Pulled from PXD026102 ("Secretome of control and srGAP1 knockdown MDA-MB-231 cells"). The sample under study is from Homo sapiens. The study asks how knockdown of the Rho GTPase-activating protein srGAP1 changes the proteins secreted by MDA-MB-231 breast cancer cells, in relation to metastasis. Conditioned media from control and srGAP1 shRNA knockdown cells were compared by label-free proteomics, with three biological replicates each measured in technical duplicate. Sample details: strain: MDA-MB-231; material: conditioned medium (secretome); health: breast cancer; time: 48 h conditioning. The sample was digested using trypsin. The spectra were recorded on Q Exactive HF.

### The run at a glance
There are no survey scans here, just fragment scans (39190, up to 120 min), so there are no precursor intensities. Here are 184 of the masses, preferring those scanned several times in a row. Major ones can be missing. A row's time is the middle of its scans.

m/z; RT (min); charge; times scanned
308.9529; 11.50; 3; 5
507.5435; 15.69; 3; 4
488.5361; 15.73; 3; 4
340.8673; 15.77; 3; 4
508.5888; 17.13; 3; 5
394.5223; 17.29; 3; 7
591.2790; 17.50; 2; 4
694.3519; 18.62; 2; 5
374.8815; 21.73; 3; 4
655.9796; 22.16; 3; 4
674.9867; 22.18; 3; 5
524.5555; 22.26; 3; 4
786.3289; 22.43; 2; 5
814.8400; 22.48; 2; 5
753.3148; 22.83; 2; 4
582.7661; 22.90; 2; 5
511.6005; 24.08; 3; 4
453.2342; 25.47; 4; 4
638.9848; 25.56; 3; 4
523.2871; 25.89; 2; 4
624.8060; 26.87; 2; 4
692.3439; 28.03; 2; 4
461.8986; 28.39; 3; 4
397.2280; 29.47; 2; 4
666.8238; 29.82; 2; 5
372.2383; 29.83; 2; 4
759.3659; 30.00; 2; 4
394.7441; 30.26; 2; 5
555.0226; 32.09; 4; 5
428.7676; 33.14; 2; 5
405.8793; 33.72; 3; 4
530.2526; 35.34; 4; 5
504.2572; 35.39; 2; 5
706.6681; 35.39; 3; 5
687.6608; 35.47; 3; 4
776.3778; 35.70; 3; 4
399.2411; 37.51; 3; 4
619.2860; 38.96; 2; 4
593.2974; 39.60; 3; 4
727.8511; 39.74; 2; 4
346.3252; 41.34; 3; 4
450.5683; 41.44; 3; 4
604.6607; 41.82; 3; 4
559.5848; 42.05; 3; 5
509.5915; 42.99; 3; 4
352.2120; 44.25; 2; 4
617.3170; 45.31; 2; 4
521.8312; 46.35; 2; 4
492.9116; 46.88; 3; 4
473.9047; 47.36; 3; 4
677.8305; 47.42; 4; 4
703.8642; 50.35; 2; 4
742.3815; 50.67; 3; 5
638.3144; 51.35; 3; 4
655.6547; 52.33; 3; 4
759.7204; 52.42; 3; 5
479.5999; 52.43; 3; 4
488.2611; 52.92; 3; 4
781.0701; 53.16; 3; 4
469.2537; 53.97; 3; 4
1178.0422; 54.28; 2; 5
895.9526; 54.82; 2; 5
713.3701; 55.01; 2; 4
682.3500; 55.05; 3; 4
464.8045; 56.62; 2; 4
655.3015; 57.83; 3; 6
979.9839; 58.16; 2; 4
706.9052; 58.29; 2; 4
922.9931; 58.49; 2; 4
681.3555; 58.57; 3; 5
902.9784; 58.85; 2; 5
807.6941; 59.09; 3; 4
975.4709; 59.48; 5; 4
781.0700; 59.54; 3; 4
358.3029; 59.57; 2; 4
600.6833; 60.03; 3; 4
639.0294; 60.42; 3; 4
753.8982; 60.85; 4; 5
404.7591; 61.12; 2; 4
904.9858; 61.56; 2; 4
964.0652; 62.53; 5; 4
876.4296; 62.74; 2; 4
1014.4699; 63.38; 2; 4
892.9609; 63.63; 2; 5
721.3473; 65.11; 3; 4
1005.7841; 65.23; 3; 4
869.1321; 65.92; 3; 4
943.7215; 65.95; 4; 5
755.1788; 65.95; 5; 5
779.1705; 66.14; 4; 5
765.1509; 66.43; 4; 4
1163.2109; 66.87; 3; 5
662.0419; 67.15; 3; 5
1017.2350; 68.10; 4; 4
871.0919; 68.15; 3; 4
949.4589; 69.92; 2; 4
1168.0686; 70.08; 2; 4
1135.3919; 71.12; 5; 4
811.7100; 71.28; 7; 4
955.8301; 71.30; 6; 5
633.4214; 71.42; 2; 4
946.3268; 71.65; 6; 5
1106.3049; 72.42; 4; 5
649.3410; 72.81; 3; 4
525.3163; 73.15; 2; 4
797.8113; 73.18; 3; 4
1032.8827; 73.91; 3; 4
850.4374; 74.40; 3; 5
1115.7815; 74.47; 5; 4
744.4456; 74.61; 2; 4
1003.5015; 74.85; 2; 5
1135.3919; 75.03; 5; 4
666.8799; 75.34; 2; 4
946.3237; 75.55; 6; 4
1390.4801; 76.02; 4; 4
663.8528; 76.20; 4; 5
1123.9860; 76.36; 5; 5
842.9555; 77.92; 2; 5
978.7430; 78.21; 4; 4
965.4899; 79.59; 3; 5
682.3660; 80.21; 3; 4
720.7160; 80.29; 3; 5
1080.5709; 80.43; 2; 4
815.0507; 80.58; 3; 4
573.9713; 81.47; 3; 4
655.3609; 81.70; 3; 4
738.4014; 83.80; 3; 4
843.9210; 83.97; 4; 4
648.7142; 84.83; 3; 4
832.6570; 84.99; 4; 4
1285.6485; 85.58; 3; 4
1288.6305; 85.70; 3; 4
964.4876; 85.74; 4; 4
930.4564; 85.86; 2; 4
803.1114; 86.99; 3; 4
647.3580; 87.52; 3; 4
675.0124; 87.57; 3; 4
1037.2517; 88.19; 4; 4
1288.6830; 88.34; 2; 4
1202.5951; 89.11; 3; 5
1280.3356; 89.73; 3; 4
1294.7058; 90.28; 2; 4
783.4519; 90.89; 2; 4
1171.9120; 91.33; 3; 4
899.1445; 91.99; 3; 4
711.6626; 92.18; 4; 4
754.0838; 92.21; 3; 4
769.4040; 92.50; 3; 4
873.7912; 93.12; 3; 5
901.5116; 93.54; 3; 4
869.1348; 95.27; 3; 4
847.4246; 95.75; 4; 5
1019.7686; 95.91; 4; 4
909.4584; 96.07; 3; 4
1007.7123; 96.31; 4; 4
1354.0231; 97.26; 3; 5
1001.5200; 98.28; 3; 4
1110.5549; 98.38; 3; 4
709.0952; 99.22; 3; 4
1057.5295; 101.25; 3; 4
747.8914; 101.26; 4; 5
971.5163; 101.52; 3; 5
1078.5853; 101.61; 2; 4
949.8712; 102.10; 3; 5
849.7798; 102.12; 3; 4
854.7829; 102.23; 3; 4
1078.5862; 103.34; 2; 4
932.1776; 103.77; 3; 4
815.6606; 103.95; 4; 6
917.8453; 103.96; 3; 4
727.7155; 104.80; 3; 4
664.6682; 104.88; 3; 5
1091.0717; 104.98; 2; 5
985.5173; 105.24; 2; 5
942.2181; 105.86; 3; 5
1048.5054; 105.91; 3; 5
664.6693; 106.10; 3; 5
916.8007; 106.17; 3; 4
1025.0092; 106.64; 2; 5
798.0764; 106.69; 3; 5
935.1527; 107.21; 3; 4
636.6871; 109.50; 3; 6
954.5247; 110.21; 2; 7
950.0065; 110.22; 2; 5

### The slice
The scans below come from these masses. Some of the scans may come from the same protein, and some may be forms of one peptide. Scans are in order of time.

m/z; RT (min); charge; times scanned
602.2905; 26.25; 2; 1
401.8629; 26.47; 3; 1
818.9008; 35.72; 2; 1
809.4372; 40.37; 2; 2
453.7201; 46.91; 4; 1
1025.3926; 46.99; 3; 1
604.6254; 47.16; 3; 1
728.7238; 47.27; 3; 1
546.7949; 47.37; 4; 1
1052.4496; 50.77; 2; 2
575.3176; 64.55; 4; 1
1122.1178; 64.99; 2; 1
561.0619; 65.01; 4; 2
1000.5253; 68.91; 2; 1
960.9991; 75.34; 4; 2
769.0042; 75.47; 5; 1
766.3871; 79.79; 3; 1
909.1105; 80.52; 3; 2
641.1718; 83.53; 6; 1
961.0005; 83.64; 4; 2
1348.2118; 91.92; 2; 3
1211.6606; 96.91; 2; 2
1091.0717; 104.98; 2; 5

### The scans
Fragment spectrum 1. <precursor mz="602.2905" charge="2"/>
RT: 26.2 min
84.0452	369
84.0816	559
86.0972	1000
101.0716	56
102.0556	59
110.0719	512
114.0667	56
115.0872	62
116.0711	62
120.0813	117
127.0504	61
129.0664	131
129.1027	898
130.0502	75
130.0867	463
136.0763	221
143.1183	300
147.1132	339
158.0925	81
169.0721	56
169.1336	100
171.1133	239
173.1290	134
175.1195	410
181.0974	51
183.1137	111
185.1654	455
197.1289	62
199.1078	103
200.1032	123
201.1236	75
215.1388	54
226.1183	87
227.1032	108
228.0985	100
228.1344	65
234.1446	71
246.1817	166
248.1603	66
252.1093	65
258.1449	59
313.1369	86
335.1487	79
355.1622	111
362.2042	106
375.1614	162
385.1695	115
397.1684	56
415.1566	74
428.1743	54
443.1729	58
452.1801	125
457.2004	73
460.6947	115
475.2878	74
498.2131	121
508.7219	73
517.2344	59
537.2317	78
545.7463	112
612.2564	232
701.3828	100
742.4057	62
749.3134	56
Leading candidate: LGLGNHNYC(cam)R, 99%
Marked peaks: 86.0972 L/I immonium, 110.0719 H immonium, 175.1195 y1, 143.1183 a2, 171.1133 b2, 612.2564 y4, 136.0763 Y immonium, 375.1614 y5^2+, 452.1801 y7-NH3^2+, 498.2131 y3, 460.6947 y7^2+, 545.7463 y9^2+, 158.0925 y1-NH3, 335.1487 y2, 537.2317 y9-NH3^2+, 508.7219 y8-NH3^2+, 228.1344 int(GLG), 517.2344 y8^2+, 749.3134 y5

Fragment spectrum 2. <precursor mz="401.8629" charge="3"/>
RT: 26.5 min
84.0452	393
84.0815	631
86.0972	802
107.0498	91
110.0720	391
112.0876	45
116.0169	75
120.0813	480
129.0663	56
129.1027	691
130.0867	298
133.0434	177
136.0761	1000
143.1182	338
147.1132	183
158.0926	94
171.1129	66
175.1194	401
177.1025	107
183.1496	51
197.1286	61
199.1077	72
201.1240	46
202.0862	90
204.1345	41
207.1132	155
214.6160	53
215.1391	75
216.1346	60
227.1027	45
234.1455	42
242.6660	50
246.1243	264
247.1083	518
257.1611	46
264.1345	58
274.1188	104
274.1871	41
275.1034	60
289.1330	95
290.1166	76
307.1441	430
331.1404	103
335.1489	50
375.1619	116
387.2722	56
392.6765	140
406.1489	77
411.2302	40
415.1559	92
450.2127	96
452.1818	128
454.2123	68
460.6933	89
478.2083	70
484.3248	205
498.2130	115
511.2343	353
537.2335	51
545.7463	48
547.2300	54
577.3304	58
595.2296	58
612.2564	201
The same neutral mass as scan 1, at another charge and at about the same time. Shared peaks include that scan's b2, y1, y2, y3, y4, y5^2+, y7^2+ and y9^2+.
Leading candidate: LGLGNHNYC(cam)R, 99%
Marked peaks: 136.0761 Y immonium, 86.0972 L/I immonium, 175.1194 y1, 110.0720 H immonium, 143.1182 a2, 612.2564 y4, 133.0434 C(cam) immonium, 452.1818 y7-NH3^2+, 375.1619 y5^2+, 498.2130 y3, 158.0926 y1-NH3, 460.6933 y7^2+, 171.1129 b2, 595.2296 y4-NH3, 537.2335 y9-NH3^2+, 335.1489 y2, 545.7463 y9^2+, 112.0876 R-NH3 immonium

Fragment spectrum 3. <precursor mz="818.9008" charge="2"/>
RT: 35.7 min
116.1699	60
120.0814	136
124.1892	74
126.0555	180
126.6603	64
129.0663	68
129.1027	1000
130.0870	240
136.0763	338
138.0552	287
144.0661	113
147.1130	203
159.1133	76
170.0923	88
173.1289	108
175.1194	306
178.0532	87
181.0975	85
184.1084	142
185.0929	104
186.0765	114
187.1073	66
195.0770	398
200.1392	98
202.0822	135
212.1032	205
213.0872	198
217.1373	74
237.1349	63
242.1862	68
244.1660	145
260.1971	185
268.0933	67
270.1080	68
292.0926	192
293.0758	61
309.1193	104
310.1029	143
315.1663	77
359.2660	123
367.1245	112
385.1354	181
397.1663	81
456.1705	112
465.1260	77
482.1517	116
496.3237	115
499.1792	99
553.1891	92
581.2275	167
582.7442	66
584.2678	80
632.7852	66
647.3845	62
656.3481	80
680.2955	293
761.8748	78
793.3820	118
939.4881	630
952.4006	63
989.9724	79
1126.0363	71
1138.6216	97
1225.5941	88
Leading candidate: NPDGDAKPWC(cam)HVLK, 99%
Marked peaks: 129.1027 y1-H2O, 939.4881 y7, 195.0770 b2-NH3, 680.2955 b7-H2O, 130.0870 y1-NH3, 212.1032 b2, 147.1130 y1, 260.1971 y2, 385.1354 int(PDGD), 581.2275 int(PWC(cam)H), 310.1029 b3-NH3, 184.1084 a2, 359.2660 y3, 793.3820 int(PWC(cam)HVL), 482.1517 b5-NH3, 496.3237 y4, 367.1245 b4-NH3, 456.1705 int(PDGDA), 309.1193 b3-H2O, 499.1792 b5, 1138.6216 y9, 553.1891 b6-NH3, 397.1663 int(C(cam)HV), 584.2678 int(PDGDAK), 761.8748 y13^2+, 315.1663 int(DAK), 270.1080 int(PDG), 242.1862 y2-H2O

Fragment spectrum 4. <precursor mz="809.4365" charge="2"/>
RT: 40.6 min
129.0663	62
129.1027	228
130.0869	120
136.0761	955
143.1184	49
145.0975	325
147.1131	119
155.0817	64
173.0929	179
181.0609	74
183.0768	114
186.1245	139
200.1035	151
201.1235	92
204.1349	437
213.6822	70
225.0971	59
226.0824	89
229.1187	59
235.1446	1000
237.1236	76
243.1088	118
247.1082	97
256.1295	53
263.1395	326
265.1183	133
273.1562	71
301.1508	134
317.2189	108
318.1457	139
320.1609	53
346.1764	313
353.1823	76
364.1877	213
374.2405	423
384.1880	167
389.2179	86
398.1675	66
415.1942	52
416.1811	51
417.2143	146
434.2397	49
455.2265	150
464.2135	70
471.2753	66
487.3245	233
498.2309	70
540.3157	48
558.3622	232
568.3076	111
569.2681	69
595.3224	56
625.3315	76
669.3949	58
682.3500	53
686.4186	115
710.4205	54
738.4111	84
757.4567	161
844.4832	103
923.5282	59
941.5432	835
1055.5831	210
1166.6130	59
Leading candidate: VYTAQNPSAQALGLGK, 99%
Marked peaks: 235.1446 a2, 136.0761 Y immonium, 941.5432 y10, 204.1349 y2, 374.2405 y4, 263.1395 b2, 145.0975 int(TA-CO), 346.1764 b3-H2O, 487.3245 y5, 558.3622 y6, 129.1027 y1-H2O, 364.1877 b3, 1055.5831 y11, 173.0929 int(TA), 384.1880 int(PSAQ), 757.4567 y8, 200.1035 int(AQ), 455.2265 int(PSAQA), 417.2143 b4-H2O, 186.1245 y2-H2O, 301.1508 int(TAQ), 265.1183 int(YT), 130.0869 y1-NH3, 147.1131 y1, 243.1088 int(QN), 686.4186 y7, 568.3076 int(PSAQAL), 317.2189 y3, 844.4832 y9, 247.1082 int(YT-H2O), 237.1236 int(YT-CO), 464.2135 int(YTAQ), 471.2753 y10^2+, 155.0817 int(TA-H2O), 923.5282 y10-H2O, 1166.6130 y12-NH3, 669.3949 y7-NH3, 256.1295 int(PSA), 415.1942 int(TAQN)

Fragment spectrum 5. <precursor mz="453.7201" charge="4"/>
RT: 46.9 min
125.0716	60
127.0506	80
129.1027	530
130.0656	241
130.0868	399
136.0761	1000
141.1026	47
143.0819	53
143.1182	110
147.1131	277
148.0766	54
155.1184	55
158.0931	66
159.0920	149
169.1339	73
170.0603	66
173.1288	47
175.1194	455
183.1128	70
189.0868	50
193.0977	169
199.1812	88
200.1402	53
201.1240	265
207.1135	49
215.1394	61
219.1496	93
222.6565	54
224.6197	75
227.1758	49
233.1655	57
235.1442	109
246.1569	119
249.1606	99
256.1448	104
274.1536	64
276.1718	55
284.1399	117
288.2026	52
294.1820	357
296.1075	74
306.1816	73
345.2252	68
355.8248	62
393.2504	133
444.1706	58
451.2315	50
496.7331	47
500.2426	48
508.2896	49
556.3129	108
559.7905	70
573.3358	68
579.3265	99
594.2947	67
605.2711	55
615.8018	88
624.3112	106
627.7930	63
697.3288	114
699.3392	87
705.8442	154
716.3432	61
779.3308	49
Leading candidate: NPDRDSKPWC(cam)YVFK, 90%
Marked peaks: 136.0761 Y immonium, 129.1027 y1-H2O, 130.0868 y1-NH3, 294.1820 y2, 147.1131 y1, 159.0920 W immonium, 393.2504 y3, 556.3129 y4, 699.3392 int(PDRDSK), 716.3432 y5, 444.1706 int(PWC(cam)), 276.1718 y2-H2O, 500.2426 y7^2+

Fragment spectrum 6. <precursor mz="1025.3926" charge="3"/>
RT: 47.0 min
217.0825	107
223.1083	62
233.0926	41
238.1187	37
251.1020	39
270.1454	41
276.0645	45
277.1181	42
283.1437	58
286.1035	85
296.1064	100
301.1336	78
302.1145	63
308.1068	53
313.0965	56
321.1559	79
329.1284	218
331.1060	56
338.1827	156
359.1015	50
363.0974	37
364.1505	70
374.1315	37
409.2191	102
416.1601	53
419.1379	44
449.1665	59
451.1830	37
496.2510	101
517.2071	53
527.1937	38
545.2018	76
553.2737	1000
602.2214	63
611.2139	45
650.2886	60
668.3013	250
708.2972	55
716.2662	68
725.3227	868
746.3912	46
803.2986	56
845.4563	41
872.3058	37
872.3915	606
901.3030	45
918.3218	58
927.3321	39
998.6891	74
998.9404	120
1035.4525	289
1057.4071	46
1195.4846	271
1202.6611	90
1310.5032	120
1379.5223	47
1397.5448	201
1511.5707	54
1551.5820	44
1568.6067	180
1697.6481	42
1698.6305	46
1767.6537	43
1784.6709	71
Leading candidate: YSSEFC(cam)STPAC(cam)SEGNSDC(cam)YFGN(deam)GSAYR, 99%
Marked peaks: 553.2737 y5, 725.3227 y7, 872.3915 y8, 1035.4525 y9, 1195.4846 y10, 668.3013 y6, 329.1284 int(PAC(cam)), 1397.5448 y12, 1568.6067 y14, 338.1827 y2, 1310.5032 y11, 217.0825 int(SE), 409.2191 y3, 496.2510 y4, 321.1559 y2-NH3, 545.2018 int(PAC(cam)SE), 1784.6709 y16, 364.1505 int(SEF), 602.2214 int(PAC(cam)SEG), 223.1083 a2, 650.2886 y6-H2O, 449.1665 b4-H2O, 708.2972 y7-NH3, 1511.5707 y13, 416.1601 int(PAC(cam)S), 308.1068 int(FC(cam)), 1379.5223 y12-H2O, 276.0645 int(DC(cam)), 1551.5820 y14-NH3, 1767.6537 y16-NH3, 277.1181 int(EF), 1697.6481 y15, 233.0926 b2-H2O, 270.1454 int(TPA), 251.1020 b2, 374.1315 int(GNSD), 451.1830 int(SSEF), 363.0974 int(SDC(cam))

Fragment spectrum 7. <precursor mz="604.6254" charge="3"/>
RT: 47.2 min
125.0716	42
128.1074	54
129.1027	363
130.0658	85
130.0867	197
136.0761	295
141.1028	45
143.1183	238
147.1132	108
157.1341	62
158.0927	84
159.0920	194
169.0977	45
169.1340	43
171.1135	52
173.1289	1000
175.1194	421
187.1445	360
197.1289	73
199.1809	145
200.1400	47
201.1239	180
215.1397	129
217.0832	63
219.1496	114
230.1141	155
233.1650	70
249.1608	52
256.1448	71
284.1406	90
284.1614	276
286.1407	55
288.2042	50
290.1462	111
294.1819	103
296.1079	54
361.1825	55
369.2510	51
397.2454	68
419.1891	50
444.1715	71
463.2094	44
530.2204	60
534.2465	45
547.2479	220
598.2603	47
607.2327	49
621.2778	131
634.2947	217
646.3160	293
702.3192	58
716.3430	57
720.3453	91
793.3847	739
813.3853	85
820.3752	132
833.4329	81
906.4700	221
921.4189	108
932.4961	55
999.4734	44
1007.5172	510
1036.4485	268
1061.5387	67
Same neutral mass as scan 5, in a different charge state and at about the same time. Shared peaks include scan 5's y1, y2 and y5.
Leading candidate: NPDRDSKPWC(cam)YVFK, 90%
Marked peaks: 129.1027 y1-H2O, 136.0761 Y immonium, 130.0867 y1-NH3, 159.0920 W immonium, 147.1132 y1, 294.1819 y2, 813.3853 b7, 197.1289 y3^2+, 716.3430 y5, 598.2603 b5, 999.4734 y7
Probable co-eluting peptide: SITLFVQEDR, 2+, precursor 604.32. Ions: 175.1194 y1, 201.1239 b2, 290.1462 y2, 419.1891 y3, 547.2479 y4, 646.3160 y5, 793.3847 y6, 906.4700 y7, 1007.5172 y8

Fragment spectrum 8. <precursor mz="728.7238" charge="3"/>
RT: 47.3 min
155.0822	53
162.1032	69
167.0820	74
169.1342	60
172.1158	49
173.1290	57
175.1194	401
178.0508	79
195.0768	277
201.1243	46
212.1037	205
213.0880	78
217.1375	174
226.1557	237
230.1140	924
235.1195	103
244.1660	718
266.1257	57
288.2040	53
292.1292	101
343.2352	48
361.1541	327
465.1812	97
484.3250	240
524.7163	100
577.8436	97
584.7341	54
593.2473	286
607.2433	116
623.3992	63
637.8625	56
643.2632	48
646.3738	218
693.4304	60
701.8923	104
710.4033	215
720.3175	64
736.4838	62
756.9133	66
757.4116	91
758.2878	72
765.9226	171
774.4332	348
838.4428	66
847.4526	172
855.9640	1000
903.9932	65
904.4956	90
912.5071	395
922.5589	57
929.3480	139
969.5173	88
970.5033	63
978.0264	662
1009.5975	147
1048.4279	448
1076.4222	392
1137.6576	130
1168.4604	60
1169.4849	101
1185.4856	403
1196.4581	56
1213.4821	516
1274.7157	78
Leading candidate: TQMIYQQHQSWLRPVLR, 99%
Marked peaks: 855.9640 y13^2+, 230.1140 b2, 978.0264 y15^2+, 175.1194 y1, 912.5071 y14^2+, 774.4332 y12^2+, 361.1541 b3, 484.3250 y4, 646.3738 y10^2+, 710.4033 y11^2+, 212.1037 b2-H2O, 847.4526 y13-NH3^2+, 765.9226 y12-NH3^2+, 1009.5975 y8-NH3, 1137.6576 y9-NH3, 701.8923 y11-NH3^2+, 292.1292 int(YQ), 577.8436 y9^2+, 904.4956 y14-NH3^2+ iso1, 969.5173 y15-NH3^2+, 213.0880 b2-NH3, 1274.7157 y10-NH3, 903.9932 y14-NH3^2+, 623.3992 y5-NH3, 736.4838 y6-NH3, 266.1257 int(QH), 922.5589 y7-NH3, 637.8625 y10-NH3^2+, 288.2040 y2

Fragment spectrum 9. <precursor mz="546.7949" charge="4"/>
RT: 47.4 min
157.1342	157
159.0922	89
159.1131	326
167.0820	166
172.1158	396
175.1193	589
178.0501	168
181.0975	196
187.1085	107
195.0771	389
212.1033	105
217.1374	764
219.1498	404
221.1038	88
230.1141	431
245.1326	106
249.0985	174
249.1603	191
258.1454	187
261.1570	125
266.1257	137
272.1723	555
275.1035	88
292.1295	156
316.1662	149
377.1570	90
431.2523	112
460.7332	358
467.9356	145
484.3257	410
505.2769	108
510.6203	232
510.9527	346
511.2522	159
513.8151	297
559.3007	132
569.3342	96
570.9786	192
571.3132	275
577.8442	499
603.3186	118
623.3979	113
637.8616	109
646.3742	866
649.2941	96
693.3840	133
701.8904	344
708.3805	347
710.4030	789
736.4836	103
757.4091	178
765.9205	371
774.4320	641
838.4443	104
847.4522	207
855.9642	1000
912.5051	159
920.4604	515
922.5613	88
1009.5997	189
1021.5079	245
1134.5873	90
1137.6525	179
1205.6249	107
Same neutral mass as scan 8, at another charge and at about the same time. Shared peaks include scan 8's y1, y4, y9^2+, y10^2+, y11^2+, y12^2+, y13^2+ and y14^2+.
Leading candidate: TQMIYQQHQSWLRPVLR, 99%
Marked peaks: 855.9642 y13^2+, 646.3742 y10^2+, 710.4030 y11^2+, 217.1374 int(MI-CO), 774.4320 y12^2+, 175.1193 y1, 577.8442 y9^2+, 230.1141 b2, 484.3257 y4, 765.9205 y12-NH3^2+, 701.8904 y11-NH3^2+, 513.8151 y8^2+, 571.3132 y13^3+ iso1, 847.4522 y13-NH3^2+, 570.9786 y13^3+, 1009.5997 y8-NH3, 1137.6525 y9-NH3, 912.5051 y14^2+, 292.1295 int(YQ), 266.1257 int(QH), 623.3979 y5-NH3, 431.2523 y10^3+, 637.8616 y10-NH3^2+, 245.1326 int(MI), 212.1033 b2-H2O, 736.4836 y6-NH3, 569.3342 y9-NH3^2+, 159.0922 W immonium, 922.5613 y7-NH3

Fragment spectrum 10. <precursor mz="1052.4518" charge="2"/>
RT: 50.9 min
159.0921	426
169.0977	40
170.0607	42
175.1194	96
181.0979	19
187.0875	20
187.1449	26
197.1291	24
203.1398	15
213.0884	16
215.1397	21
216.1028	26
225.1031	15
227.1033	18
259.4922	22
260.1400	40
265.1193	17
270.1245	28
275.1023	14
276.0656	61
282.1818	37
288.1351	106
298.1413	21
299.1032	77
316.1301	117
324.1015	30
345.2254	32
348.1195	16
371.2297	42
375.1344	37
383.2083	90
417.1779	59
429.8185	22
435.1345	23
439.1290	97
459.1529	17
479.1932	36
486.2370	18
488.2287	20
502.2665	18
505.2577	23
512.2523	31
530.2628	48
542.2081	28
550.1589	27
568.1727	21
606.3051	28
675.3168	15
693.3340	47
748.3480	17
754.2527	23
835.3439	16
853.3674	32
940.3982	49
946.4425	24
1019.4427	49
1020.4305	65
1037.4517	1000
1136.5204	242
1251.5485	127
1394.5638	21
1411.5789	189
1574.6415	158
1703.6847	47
Leading candidate: LTWEYC(cam)DVPSC(cam)STC(cam)GLR, 99%
Marked peaks: 1037.4517 y9, 159.0921 W immonium, 1136.5204 y10, 1411.5789 b11, 1574.6415 y13, 1251.5485 b10, 316.1301 int(WE), 288.1351 int(TW), 439.1290 int(YC(cam)D), 175.1194 y1, 383.2083 b3-H2O, 1020.4305 y9-NH3, 276.0656 int(C(cam)D), 417.1779 int(TWE), 940.3982 y8, 1019.4427 y9-H2O, 530.2628 b4, 1703.6847 y14, 693.3340 b5, 260.1400 int(TW-CO), 375.1344 int(C(cam)DV), 479.1932 int(WEY), 345.2254 y3, 853.3674 b6, 512.2523 b4-H2O, 324.1015 int(YC(cam)), 270.1245 int(TW-H2O), 606.3051 y5, 187.1449 a2, 197.1291 b2-H2O, 505.2577 y4, 568.1727 int(EYC(cam)D), 215.1397 b2, 1394.5638 y12-NH3, 488.2287 y4-NH3, 502.2665 a4, 835.3439 b6-H2O, 675.3168 b5-H2O

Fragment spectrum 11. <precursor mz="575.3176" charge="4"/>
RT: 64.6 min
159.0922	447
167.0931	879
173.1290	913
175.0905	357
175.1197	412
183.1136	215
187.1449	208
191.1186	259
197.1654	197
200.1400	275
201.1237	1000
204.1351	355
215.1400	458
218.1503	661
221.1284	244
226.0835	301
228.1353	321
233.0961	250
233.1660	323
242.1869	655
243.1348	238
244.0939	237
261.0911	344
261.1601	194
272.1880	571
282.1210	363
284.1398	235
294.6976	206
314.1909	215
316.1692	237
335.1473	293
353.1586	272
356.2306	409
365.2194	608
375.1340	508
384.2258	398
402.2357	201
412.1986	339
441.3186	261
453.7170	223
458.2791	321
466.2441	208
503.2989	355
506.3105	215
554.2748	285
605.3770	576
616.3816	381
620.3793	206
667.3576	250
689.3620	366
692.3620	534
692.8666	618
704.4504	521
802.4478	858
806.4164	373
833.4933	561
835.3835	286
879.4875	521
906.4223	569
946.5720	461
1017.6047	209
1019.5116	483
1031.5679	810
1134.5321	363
Leading candidate: IKGGLFADIASH(cam)PWQAAIFAK, 70%
Marked peaks: 201.1237 y2-NH3, 802.4478 b8, 1031.5679 y9, 218.1503 y2, 242.1869 b2, 692.8666 y12^2+ iso1, 365.2194 y3, 692.3620 y12^2+, 159.0922 W immonium, 356.2306 b4, 384.2258 int(QAAI), 616.3816 b6, 806.4164 y14^2+, 412.1986 int(PWQ), 228.1353 int(GGL), 335.1473 int(ASH(cam)-H2O), 554.2748 int(PWQAA), 200.1400 y2-H2O, 353.1586 int(ASH(cam)), 667.3576 y18^3+, 183.1136 y3^2+, 466.2441 int(IASH(cam)), 620.3793 y6

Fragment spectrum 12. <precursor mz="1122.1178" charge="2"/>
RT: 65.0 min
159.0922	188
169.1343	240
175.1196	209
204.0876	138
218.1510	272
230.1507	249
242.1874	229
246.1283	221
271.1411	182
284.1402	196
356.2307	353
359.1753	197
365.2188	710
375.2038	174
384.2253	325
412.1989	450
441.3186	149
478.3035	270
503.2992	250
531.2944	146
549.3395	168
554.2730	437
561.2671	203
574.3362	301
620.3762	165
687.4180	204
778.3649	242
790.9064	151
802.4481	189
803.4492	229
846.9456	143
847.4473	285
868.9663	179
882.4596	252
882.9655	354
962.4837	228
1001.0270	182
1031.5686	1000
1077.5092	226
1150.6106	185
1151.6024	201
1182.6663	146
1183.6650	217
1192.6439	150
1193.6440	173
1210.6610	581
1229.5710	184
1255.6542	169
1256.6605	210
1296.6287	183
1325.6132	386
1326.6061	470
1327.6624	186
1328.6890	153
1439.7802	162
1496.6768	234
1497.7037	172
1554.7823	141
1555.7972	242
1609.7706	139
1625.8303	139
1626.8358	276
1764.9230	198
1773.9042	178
Leading candidate: IKGGLFADIASHPWQAAIFAK via the M+2 peak, 99%
Marked peaks: 1031.5686 y9, 365.2188 y3, 1210.6610 b12, 412.1989 int(PWQ), 554.2730 int(PWQAA), 882.9655 b17^2+ iso1, 356.2307 b4, 384.2253 int(QAAI), 847.4473 b16^2+ iso1, 1626.8358 y15 iso1, 218.1510 y2, 478.3035 y4, 882.4596 b17^2+, 242.1874 b2, 803.4492 b8 iso1, 1183.6650 a12 iso1, 1256.6605 y11 iso1, 687.4180 b7, 1151.6024 y10-NH3, 802.4481 b8, 159.0922 W immonium, 271.1411 int(QAA), 375.2038 int(GGLF), 1193.6440 b12-NH3, 1255.6542 y11, 549.3395 y5, 620.3762 y6, 1439.7802 y13, 1192.6439 b12-H2O, 1182.6663 a12, 846.9456 b16^2+, 1625.8303 y15

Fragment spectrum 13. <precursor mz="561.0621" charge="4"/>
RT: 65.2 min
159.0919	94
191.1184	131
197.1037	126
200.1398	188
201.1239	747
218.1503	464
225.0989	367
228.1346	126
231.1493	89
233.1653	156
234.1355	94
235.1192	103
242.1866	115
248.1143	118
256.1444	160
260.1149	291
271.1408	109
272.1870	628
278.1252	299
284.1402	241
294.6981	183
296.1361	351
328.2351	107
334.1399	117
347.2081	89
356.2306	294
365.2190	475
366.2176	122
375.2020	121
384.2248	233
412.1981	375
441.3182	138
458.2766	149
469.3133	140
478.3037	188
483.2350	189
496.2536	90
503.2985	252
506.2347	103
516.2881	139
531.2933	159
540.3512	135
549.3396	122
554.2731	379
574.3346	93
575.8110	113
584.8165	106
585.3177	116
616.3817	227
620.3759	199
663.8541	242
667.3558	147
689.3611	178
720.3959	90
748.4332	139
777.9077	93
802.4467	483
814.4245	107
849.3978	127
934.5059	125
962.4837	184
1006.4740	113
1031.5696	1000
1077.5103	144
Leading candidate: IKGGLFADIASHPWQAAIFAK, 99%
Marked peaks: 1031.5696 y9, 201.1239 y2-NH3, 802.4467 b8, 365.2190 y3, 218.1503 y2, 554.2731 int(PWQAA), 412.1981 int(PWQ), 225.0989 int(SH), 296.1361 int(ASH), 278.1252 int(ASH-H2O), 356.2306 b4, 663.8541 y12^2+, 284.1402 int(PW), 384.2248 int(QAAI), 616.3817 b6, 620.3759 y6, 483.2350 int(PWQA), 200.1398 y2-H2O, 478.3037 y4, 256.1444 int(PW-CO), 667.3558 y19^3+, 469.3133 b5, 748.4332 y7, 516.2881 y9^2+, 441.3182 a5, 228.1346 int(GGL), 197.1037 int(SH-CO), 549.3396 y5, 375.2020 int(GGLF), 334.1399 int(FAD), 585.3177 y10^2+ iso1, 242.1866 b2, 271.1408 int(QAA), 328.2351 a4, 584.8165 y10^2+, 235.1192 int(HP), 159.0919 W immonium, 777.9077 y14^2+, 720.3959 y13^2+, 347.2081 y3-H2O

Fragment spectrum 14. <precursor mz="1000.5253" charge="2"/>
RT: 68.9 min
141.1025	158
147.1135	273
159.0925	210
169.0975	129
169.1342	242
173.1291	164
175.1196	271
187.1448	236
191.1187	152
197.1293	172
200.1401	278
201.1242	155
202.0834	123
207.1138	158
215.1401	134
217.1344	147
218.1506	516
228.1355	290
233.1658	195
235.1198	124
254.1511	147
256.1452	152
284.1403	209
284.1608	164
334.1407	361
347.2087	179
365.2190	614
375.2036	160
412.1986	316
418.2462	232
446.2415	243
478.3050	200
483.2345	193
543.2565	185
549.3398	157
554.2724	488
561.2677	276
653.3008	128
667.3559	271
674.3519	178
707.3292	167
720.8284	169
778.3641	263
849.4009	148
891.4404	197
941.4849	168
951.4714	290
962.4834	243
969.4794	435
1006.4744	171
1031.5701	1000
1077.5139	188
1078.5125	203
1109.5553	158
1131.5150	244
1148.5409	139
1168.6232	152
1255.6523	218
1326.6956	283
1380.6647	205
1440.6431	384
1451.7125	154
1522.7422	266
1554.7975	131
Compared with scan 13, the neutral mass is about 241.18 Da lighter. The peaks in common include scan 13's y2, y3, y4, y5 and y9. Shifted by that mass: scan 13's b5 to 228.1355 (b3 here), b6 to 375.2036 (b4 here), b8 to 561.2677 (b6 here).
Leading candidate: GGLFADIASHPWQAAIFAK, 99%
Marked peaks: 1031.5701 y9, 365.2190 y3, 218.1506 y2, 554.2724 int(PWQAA), 969.4794 b10, 334.1407 int(FAD), 412.1986 int(PWQ), 228.1355 b3, 951.4714 b10-H2O, 1326.6956 y12, 200.1401 a3, 561.2677 b6, 147.1135 y1, 667.3559 int(PWQAAI), 1522.7422 b15, 446.2415 b5, 418.2462 a5, 1255.6523 y11, 159.0925 W immonium, 284.1403 int(PW), 1380.6647 b13, 478.3050 y4, 483.2345 int(PWQA), 543.2565 b6-H2O, 347.2087 y3-H2O, 674.3519 b7, 941.4849 a10, 375.2036 b4, 549.3398 y5, 201.1242 y2-NH3, 1451.7125 b14, 1168.6232 y10, 256.1452 int(PW-CO), 1554.7975 y14, 235.1198 int(HP)

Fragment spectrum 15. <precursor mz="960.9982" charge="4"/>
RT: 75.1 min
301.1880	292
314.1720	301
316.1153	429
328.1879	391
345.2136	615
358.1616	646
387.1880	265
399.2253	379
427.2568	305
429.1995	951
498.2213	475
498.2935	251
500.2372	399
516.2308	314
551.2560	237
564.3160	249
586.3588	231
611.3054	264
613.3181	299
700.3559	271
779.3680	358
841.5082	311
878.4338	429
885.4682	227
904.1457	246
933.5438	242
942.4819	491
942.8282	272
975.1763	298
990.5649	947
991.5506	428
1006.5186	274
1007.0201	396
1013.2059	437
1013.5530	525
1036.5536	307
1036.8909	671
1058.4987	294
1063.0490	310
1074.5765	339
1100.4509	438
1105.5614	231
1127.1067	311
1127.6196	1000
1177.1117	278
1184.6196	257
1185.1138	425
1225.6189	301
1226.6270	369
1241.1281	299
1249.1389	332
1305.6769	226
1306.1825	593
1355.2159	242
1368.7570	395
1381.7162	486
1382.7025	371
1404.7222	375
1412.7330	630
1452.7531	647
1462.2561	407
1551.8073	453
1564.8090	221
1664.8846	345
Leading candidate: no peptide assigned

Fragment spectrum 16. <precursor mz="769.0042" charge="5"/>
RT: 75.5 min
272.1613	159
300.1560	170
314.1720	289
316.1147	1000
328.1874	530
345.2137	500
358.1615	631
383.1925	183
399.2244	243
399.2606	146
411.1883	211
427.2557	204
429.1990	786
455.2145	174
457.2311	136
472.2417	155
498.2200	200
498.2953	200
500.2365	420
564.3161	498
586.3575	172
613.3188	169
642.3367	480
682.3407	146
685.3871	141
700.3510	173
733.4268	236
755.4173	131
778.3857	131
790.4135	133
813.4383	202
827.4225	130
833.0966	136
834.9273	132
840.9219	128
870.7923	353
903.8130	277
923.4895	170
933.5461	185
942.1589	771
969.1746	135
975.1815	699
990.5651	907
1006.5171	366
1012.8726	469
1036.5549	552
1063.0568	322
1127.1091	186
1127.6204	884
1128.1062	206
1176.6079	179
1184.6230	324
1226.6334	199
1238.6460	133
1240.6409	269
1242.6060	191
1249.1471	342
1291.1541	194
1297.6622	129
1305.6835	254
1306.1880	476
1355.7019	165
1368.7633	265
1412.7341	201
Leading candidate: none found

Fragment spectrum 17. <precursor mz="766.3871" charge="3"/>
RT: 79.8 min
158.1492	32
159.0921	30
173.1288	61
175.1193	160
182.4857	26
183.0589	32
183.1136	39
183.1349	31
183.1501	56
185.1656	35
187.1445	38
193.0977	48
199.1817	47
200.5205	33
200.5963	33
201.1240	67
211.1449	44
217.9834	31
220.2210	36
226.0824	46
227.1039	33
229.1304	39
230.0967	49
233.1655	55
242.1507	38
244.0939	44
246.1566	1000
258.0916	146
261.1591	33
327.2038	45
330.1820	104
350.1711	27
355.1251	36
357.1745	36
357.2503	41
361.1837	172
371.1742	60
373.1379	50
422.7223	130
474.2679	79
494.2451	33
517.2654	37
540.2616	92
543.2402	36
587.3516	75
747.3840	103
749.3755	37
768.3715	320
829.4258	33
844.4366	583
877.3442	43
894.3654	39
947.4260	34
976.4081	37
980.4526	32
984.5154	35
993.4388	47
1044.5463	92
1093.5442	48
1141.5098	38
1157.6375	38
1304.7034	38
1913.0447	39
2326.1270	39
Leading candidate: GMYGIENEVFLSLPC(cam)ILN(deam)AR, 99%
Marked peaks: 246.1566 y2, 844.4366 y7, 361.1837 y3, 175.1193 y1, 258.0916 int(PC(cam)), 422.7223 y7^2+, 747.3840 y6, 1044.5463 y9, 474.2679 y4, 587.3516 y5, 201.1240 int(LS), 173.1288 int(LS-CO), 371.1742 int(LPC(cam)), 183.1501 int(LP-CO), 233.1655 int(FL-CO), 373.1379 int(ENE), 230.0967 int(PC(cam)-CO), 993.4388 b9, 226.0824 int(EN-H2O), 244.0939 int(EN), 211.1449 int(LP), 877.3442 b8-NH3, 894.3654 b8, 229.1304 y2-NH3, 183.1136 int(LS-H2O), 1304.7034 y11, 1157.6375 y10, 976.4081 b9-NH3, 357.1745 int(IEN), 355.1251 int(ENE-H2O), 261.1591 int(FL)

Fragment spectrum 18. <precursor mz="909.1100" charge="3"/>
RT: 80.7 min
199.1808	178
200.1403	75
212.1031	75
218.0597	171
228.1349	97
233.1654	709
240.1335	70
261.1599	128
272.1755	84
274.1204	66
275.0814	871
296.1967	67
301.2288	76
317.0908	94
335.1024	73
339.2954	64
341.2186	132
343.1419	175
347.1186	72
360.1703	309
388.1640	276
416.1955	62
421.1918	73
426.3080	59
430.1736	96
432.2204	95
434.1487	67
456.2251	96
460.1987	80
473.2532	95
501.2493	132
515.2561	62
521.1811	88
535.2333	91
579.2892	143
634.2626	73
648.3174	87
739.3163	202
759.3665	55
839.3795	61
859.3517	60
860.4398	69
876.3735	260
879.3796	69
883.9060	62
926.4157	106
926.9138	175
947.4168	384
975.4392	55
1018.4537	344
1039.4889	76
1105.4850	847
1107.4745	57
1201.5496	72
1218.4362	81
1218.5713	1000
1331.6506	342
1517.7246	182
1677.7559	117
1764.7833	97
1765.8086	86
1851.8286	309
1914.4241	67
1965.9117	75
Leading candidate: FLC(cam)GGILISSC(cam)WILSAAHC(cam)FQER, 99%
Marked peaks: 1218.5713 y10, 275.0814 int(C(cam)GG), 1105.4850 y9, 233.1654 a2, 947.4168 y7, 1018.4537 y8, 1331.6506 y11, 1851.8286 y15, 388.1640 int(LC(cam)GG), 876.3735 y6, 739.3163 y5, 1517.7246 y12, 926.9138 y15^2+ iso1, 218.0597 int(C(cam)G), 579.2892 y4, 341.2186 int(GGIL), 261.1599 b2, 1677.7559 y13, 926.4157 y15^2+, 228.1349 int(GGI), 1764.7833 y14, 430.1736 y6-NH3^2+, 432.2204 y3, 317.0908 int(SSC(cam)-H2O), 535.2333 b5, 521.1811 int(SSC(cam)W), 648.3174 b6, 460.1987 b4-H2O, 1039.4889 y17^2+, 421.1918 b3, 335.1024 int(SSC(cam)), 347.1186 int(C(cam)W), 1201.5496 y10-NH3, 434.1487 int(SC(cam)W), 274.1204 int(LC(cam)), 839.3795 y13^2+, 859.3517 y6-NH3, 759.3665 y12^2+

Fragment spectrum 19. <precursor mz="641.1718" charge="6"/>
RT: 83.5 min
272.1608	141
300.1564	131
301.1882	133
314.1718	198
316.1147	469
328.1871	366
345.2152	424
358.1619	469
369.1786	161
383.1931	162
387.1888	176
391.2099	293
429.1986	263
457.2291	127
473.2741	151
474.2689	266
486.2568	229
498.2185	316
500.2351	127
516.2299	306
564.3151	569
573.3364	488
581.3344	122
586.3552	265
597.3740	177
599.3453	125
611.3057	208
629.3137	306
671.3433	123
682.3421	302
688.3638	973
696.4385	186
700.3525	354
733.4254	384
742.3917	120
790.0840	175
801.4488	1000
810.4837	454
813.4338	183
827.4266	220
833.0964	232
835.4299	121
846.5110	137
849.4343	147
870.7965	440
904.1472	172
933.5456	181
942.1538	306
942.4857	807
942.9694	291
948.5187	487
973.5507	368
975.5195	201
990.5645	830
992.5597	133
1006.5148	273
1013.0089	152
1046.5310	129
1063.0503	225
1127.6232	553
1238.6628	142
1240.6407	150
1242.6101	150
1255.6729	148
Leading candidate: not identified

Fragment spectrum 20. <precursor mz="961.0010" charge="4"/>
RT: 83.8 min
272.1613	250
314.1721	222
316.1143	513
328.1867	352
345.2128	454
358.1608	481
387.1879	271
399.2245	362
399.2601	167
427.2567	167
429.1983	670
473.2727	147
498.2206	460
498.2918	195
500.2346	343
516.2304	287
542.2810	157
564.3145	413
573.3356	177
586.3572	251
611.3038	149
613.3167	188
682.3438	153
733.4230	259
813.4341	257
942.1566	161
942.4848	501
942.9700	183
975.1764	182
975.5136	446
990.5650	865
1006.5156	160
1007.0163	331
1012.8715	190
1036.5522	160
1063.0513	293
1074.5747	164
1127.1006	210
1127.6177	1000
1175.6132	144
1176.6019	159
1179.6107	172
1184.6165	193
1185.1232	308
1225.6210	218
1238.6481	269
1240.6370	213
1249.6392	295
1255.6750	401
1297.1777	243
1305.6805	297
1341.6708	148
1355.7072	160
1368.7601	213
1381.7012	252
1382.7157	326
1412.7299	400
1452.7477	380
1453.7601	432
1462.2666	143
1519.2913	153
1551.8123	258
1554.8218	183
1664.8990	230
Leading candidate: no reliable match

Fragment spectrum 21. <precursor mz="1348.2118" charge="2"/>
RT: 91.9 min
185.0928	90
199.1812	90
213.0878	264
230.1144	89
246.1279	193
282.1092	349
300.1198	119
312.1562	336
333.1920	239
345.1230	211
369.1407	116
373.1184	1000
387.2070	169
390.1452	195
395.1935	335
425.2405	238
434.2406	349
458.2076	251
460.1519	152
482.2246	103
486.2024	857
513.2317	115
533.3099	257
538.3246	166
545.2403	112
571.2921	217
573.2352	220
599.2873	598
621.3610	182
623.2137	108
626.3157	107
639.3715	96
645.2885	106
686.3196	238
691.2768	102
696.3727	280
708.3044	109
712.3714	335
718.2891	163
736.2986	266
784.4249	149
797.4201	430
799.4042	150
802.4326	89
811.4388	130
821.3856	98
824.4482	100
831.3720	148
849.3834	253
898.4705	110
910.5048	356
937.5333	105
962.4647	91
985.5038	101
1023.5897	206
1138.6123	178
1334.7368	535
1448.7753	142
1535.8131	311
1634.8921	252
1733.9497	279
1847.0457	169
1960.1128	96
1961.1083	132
Leading candidate: YSPDC(cam)IIIVVSNPVDILTYVTWK, 99%
Marked peaks: 373.1184 int(PDC(cam)), 486.2024 int(PDC(cam)I), 599.2873 int(PDC(cam)II), 1334.7368 y11, 797.4201 y6, 910.5048 y7, 282.1092 int(SPD-H2O), 434.2406 y3, 312.1562 int(PVD), 712.3714 int(PDC(cam)III), 1535.8131 y13, 696.3727 y5, 1733.9497 y15, 736.2986 b6, 533.3099 y4, 849.3834 b7, 1634.8921 y14, 333.1920 y2, 425.2405 int(PVDI), 1023.5897 y8, 1138.6123 y9, 387.2070 int(C(cam)II), 1847.0457 y16, 538.3246 int(PVDIL), 718.2891 b6-H2O, 460.1519 int(SPDC(cam)), 831.3720 b7-H2O, 1448.7753 y12, 1961.1083 y17 iso1, 300.1198 int(SPD), 708.3044 a6, 623.2137 b5, 821.3856 a7, 639.3715 int(PVDILT), 1960.1128 y17, 962.4647 b8

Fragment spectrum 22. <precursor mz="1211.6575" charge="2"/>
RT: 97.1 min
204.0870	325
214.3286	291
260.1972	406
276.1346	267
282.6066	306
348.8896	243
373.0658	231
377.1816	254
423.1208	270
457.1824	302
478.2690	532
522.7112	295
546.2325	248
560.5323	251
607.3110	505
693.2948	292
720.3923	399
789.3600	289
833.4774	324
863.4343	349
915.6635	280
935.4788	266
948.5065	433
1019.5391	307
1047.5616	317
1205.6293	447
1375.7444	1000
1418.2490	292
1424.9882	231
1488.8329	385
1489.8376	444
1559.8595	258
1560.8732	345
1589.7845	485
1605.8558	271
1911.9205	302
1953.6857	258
Leading candidate: LKGYTNWAIGLSVADLIESMLK, 99%
Marked peaks: 1375.7444 y13, 478.2690 y4, 607.3110 y5, 1205.6293 y11, 1489.8376 y14 iso1, 948.5065 y8, 260.1972 y2, 720.3923 y6, 1488.8329 y14, 863.4343 b7, 1560.8732 y15 iso1, 833.4774 y7, 1047.5616 b9, 1019.5391 y9, 1559.8595 y15

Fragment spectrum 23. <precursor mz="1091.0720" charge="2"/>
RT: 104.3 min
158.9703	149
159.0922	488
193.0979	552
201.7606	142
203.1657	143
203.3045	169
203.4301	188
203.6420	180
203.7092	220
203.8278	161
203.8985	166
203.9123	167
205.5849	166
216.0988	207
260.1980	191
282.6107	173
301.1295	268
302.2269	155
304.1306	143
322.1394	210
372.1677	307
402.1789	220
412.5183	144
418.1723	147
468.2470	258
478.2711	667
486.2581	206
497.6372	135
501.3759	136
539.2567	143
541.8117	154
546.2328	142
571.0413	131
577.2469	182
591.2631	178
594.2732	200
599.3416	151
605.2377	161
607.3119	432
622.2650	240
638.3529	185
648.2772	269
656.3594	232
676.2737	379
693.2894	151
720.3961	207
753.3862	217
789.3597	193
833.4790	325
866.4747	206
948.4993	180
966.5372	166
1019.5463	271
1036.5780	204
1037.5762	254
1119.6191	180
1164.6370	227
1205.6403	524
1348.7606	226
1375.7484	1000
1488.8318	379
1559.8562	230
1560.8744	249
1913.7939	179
Relative to scan 22, the neutral mass is about 241.17 Da lighter. Shared peaks include that scan's y6, y7, y8, y9, y11, y13, y14 and y15. Moved by the same mass: that scan's b7 to 622.2650 (b5 here).
Leading candidate: GYTNWAIGLSVADLIESMLK, 99%
Marked peaks: 1375.7484 y13, 478.2711 y4, 193.0979 a2, 1205.6403 y11, 159.0922 W immonium, 607.3119 y5, 676.2737 b6-NH3, 1488.8318 y14, 833.4790 y7, 372.1677 int(NWA), 1019.5463 y9, 301.1295 int(NW), 622.2650 b5, 1559.8562 y15, 402.1789 int(TNW), 322.1394 b3, 216.0988 int(TN), 720.3961 y6, 789.3597 b7-NH3, 260.1980 y2, 948.4993 y8, 605.2377 b5-NH3, 693.2894 b6, 418.1723 b4-H2O, 304.1306 b3-H2O

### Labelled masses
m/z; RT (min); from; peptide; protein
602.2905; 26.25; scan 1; LGLGNHNYC(cam)R; PLAT
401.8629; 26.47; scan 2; LGLGNHNYC(cam)R; PLAT
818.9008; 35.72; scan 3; NPDGDAKPWC(cam)HVLK; PLAT
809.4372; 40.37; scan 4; VYTAQNPSAQALGLGK; PLAT
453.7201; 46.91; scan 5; NPDRDSKPWC(cam)YVFK; PLAT
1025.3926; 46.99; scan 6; YSSEFC(cam)STPAC(cam)SEGNSDC(cam)YFGN(deam)GSAYR; PLAT
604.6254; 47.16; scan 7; NPDRDSKPWC(cam)YVFK; PLAT
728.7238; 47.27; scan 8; TQMIYQQHQSWLRPVLR; PLAT
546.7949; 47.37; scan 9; TQMIYQQHQSWLRPVLR; PLAT
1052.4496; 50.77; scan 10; LTWEYC(cam)DVPSC(cam)STC(cam)GLR; PLAT
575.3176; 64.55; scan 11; IKGGLFADIASH(cam)PWQAAIFAK (uncertain); PLAT, if the peptide is right
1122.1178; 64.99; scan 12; IKGGLFADIASHPWQAAIFAK via the M+2 peak; PLAT
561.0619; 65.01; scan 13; IKGGLFADIASHPWQAAIFAK; PLAT
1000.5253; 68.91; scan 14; GGLFADIASHPWQAAIFAK; PLAT
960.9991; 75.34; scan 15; not assigned; -
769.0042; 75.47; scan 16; not assigned; -
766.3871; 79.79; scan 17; GMYGIENEVFLSLPC(cam)ILN(deam)AR; LDHB
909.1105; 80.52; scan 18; FLC(cam)GGILISSC(cam)WILSAAHC(cam)FQER; PLAT
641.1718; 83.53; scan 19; not assigned; -
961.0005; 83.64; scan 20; not assigned; -
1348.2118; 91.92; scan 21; YSPDC(cam)IIIVVSNPVDILTYVTWK; LDHB
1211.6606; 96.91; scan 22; LKGYTNWAIGLSVADLIESMLK; LDHB
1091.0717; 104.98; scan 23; GYTNWAIGLSVADLIESMLK; LDHB

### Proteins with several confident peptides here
- Scans 1, 2, 3, 4, 5, 6, 7, 8, 9, 10, 12, 13, 14 and 18: 10 peptides of Tissue-type plasminogen activator (PLAT, P00750). These scans cover residues 46-62, 171-194, 198-224, 248-263, 269-282, 286-302, 311-331 and 340-362 of its 562 residues. Scan 11 may belong here too.
- Scans 17, 21, 22 and 23: 4 peptides of L-lactate dehydrogenase B chain (LDHB, P07195). These scans cover residues 128-150, 245-266 and 280-299 of its 334 residues.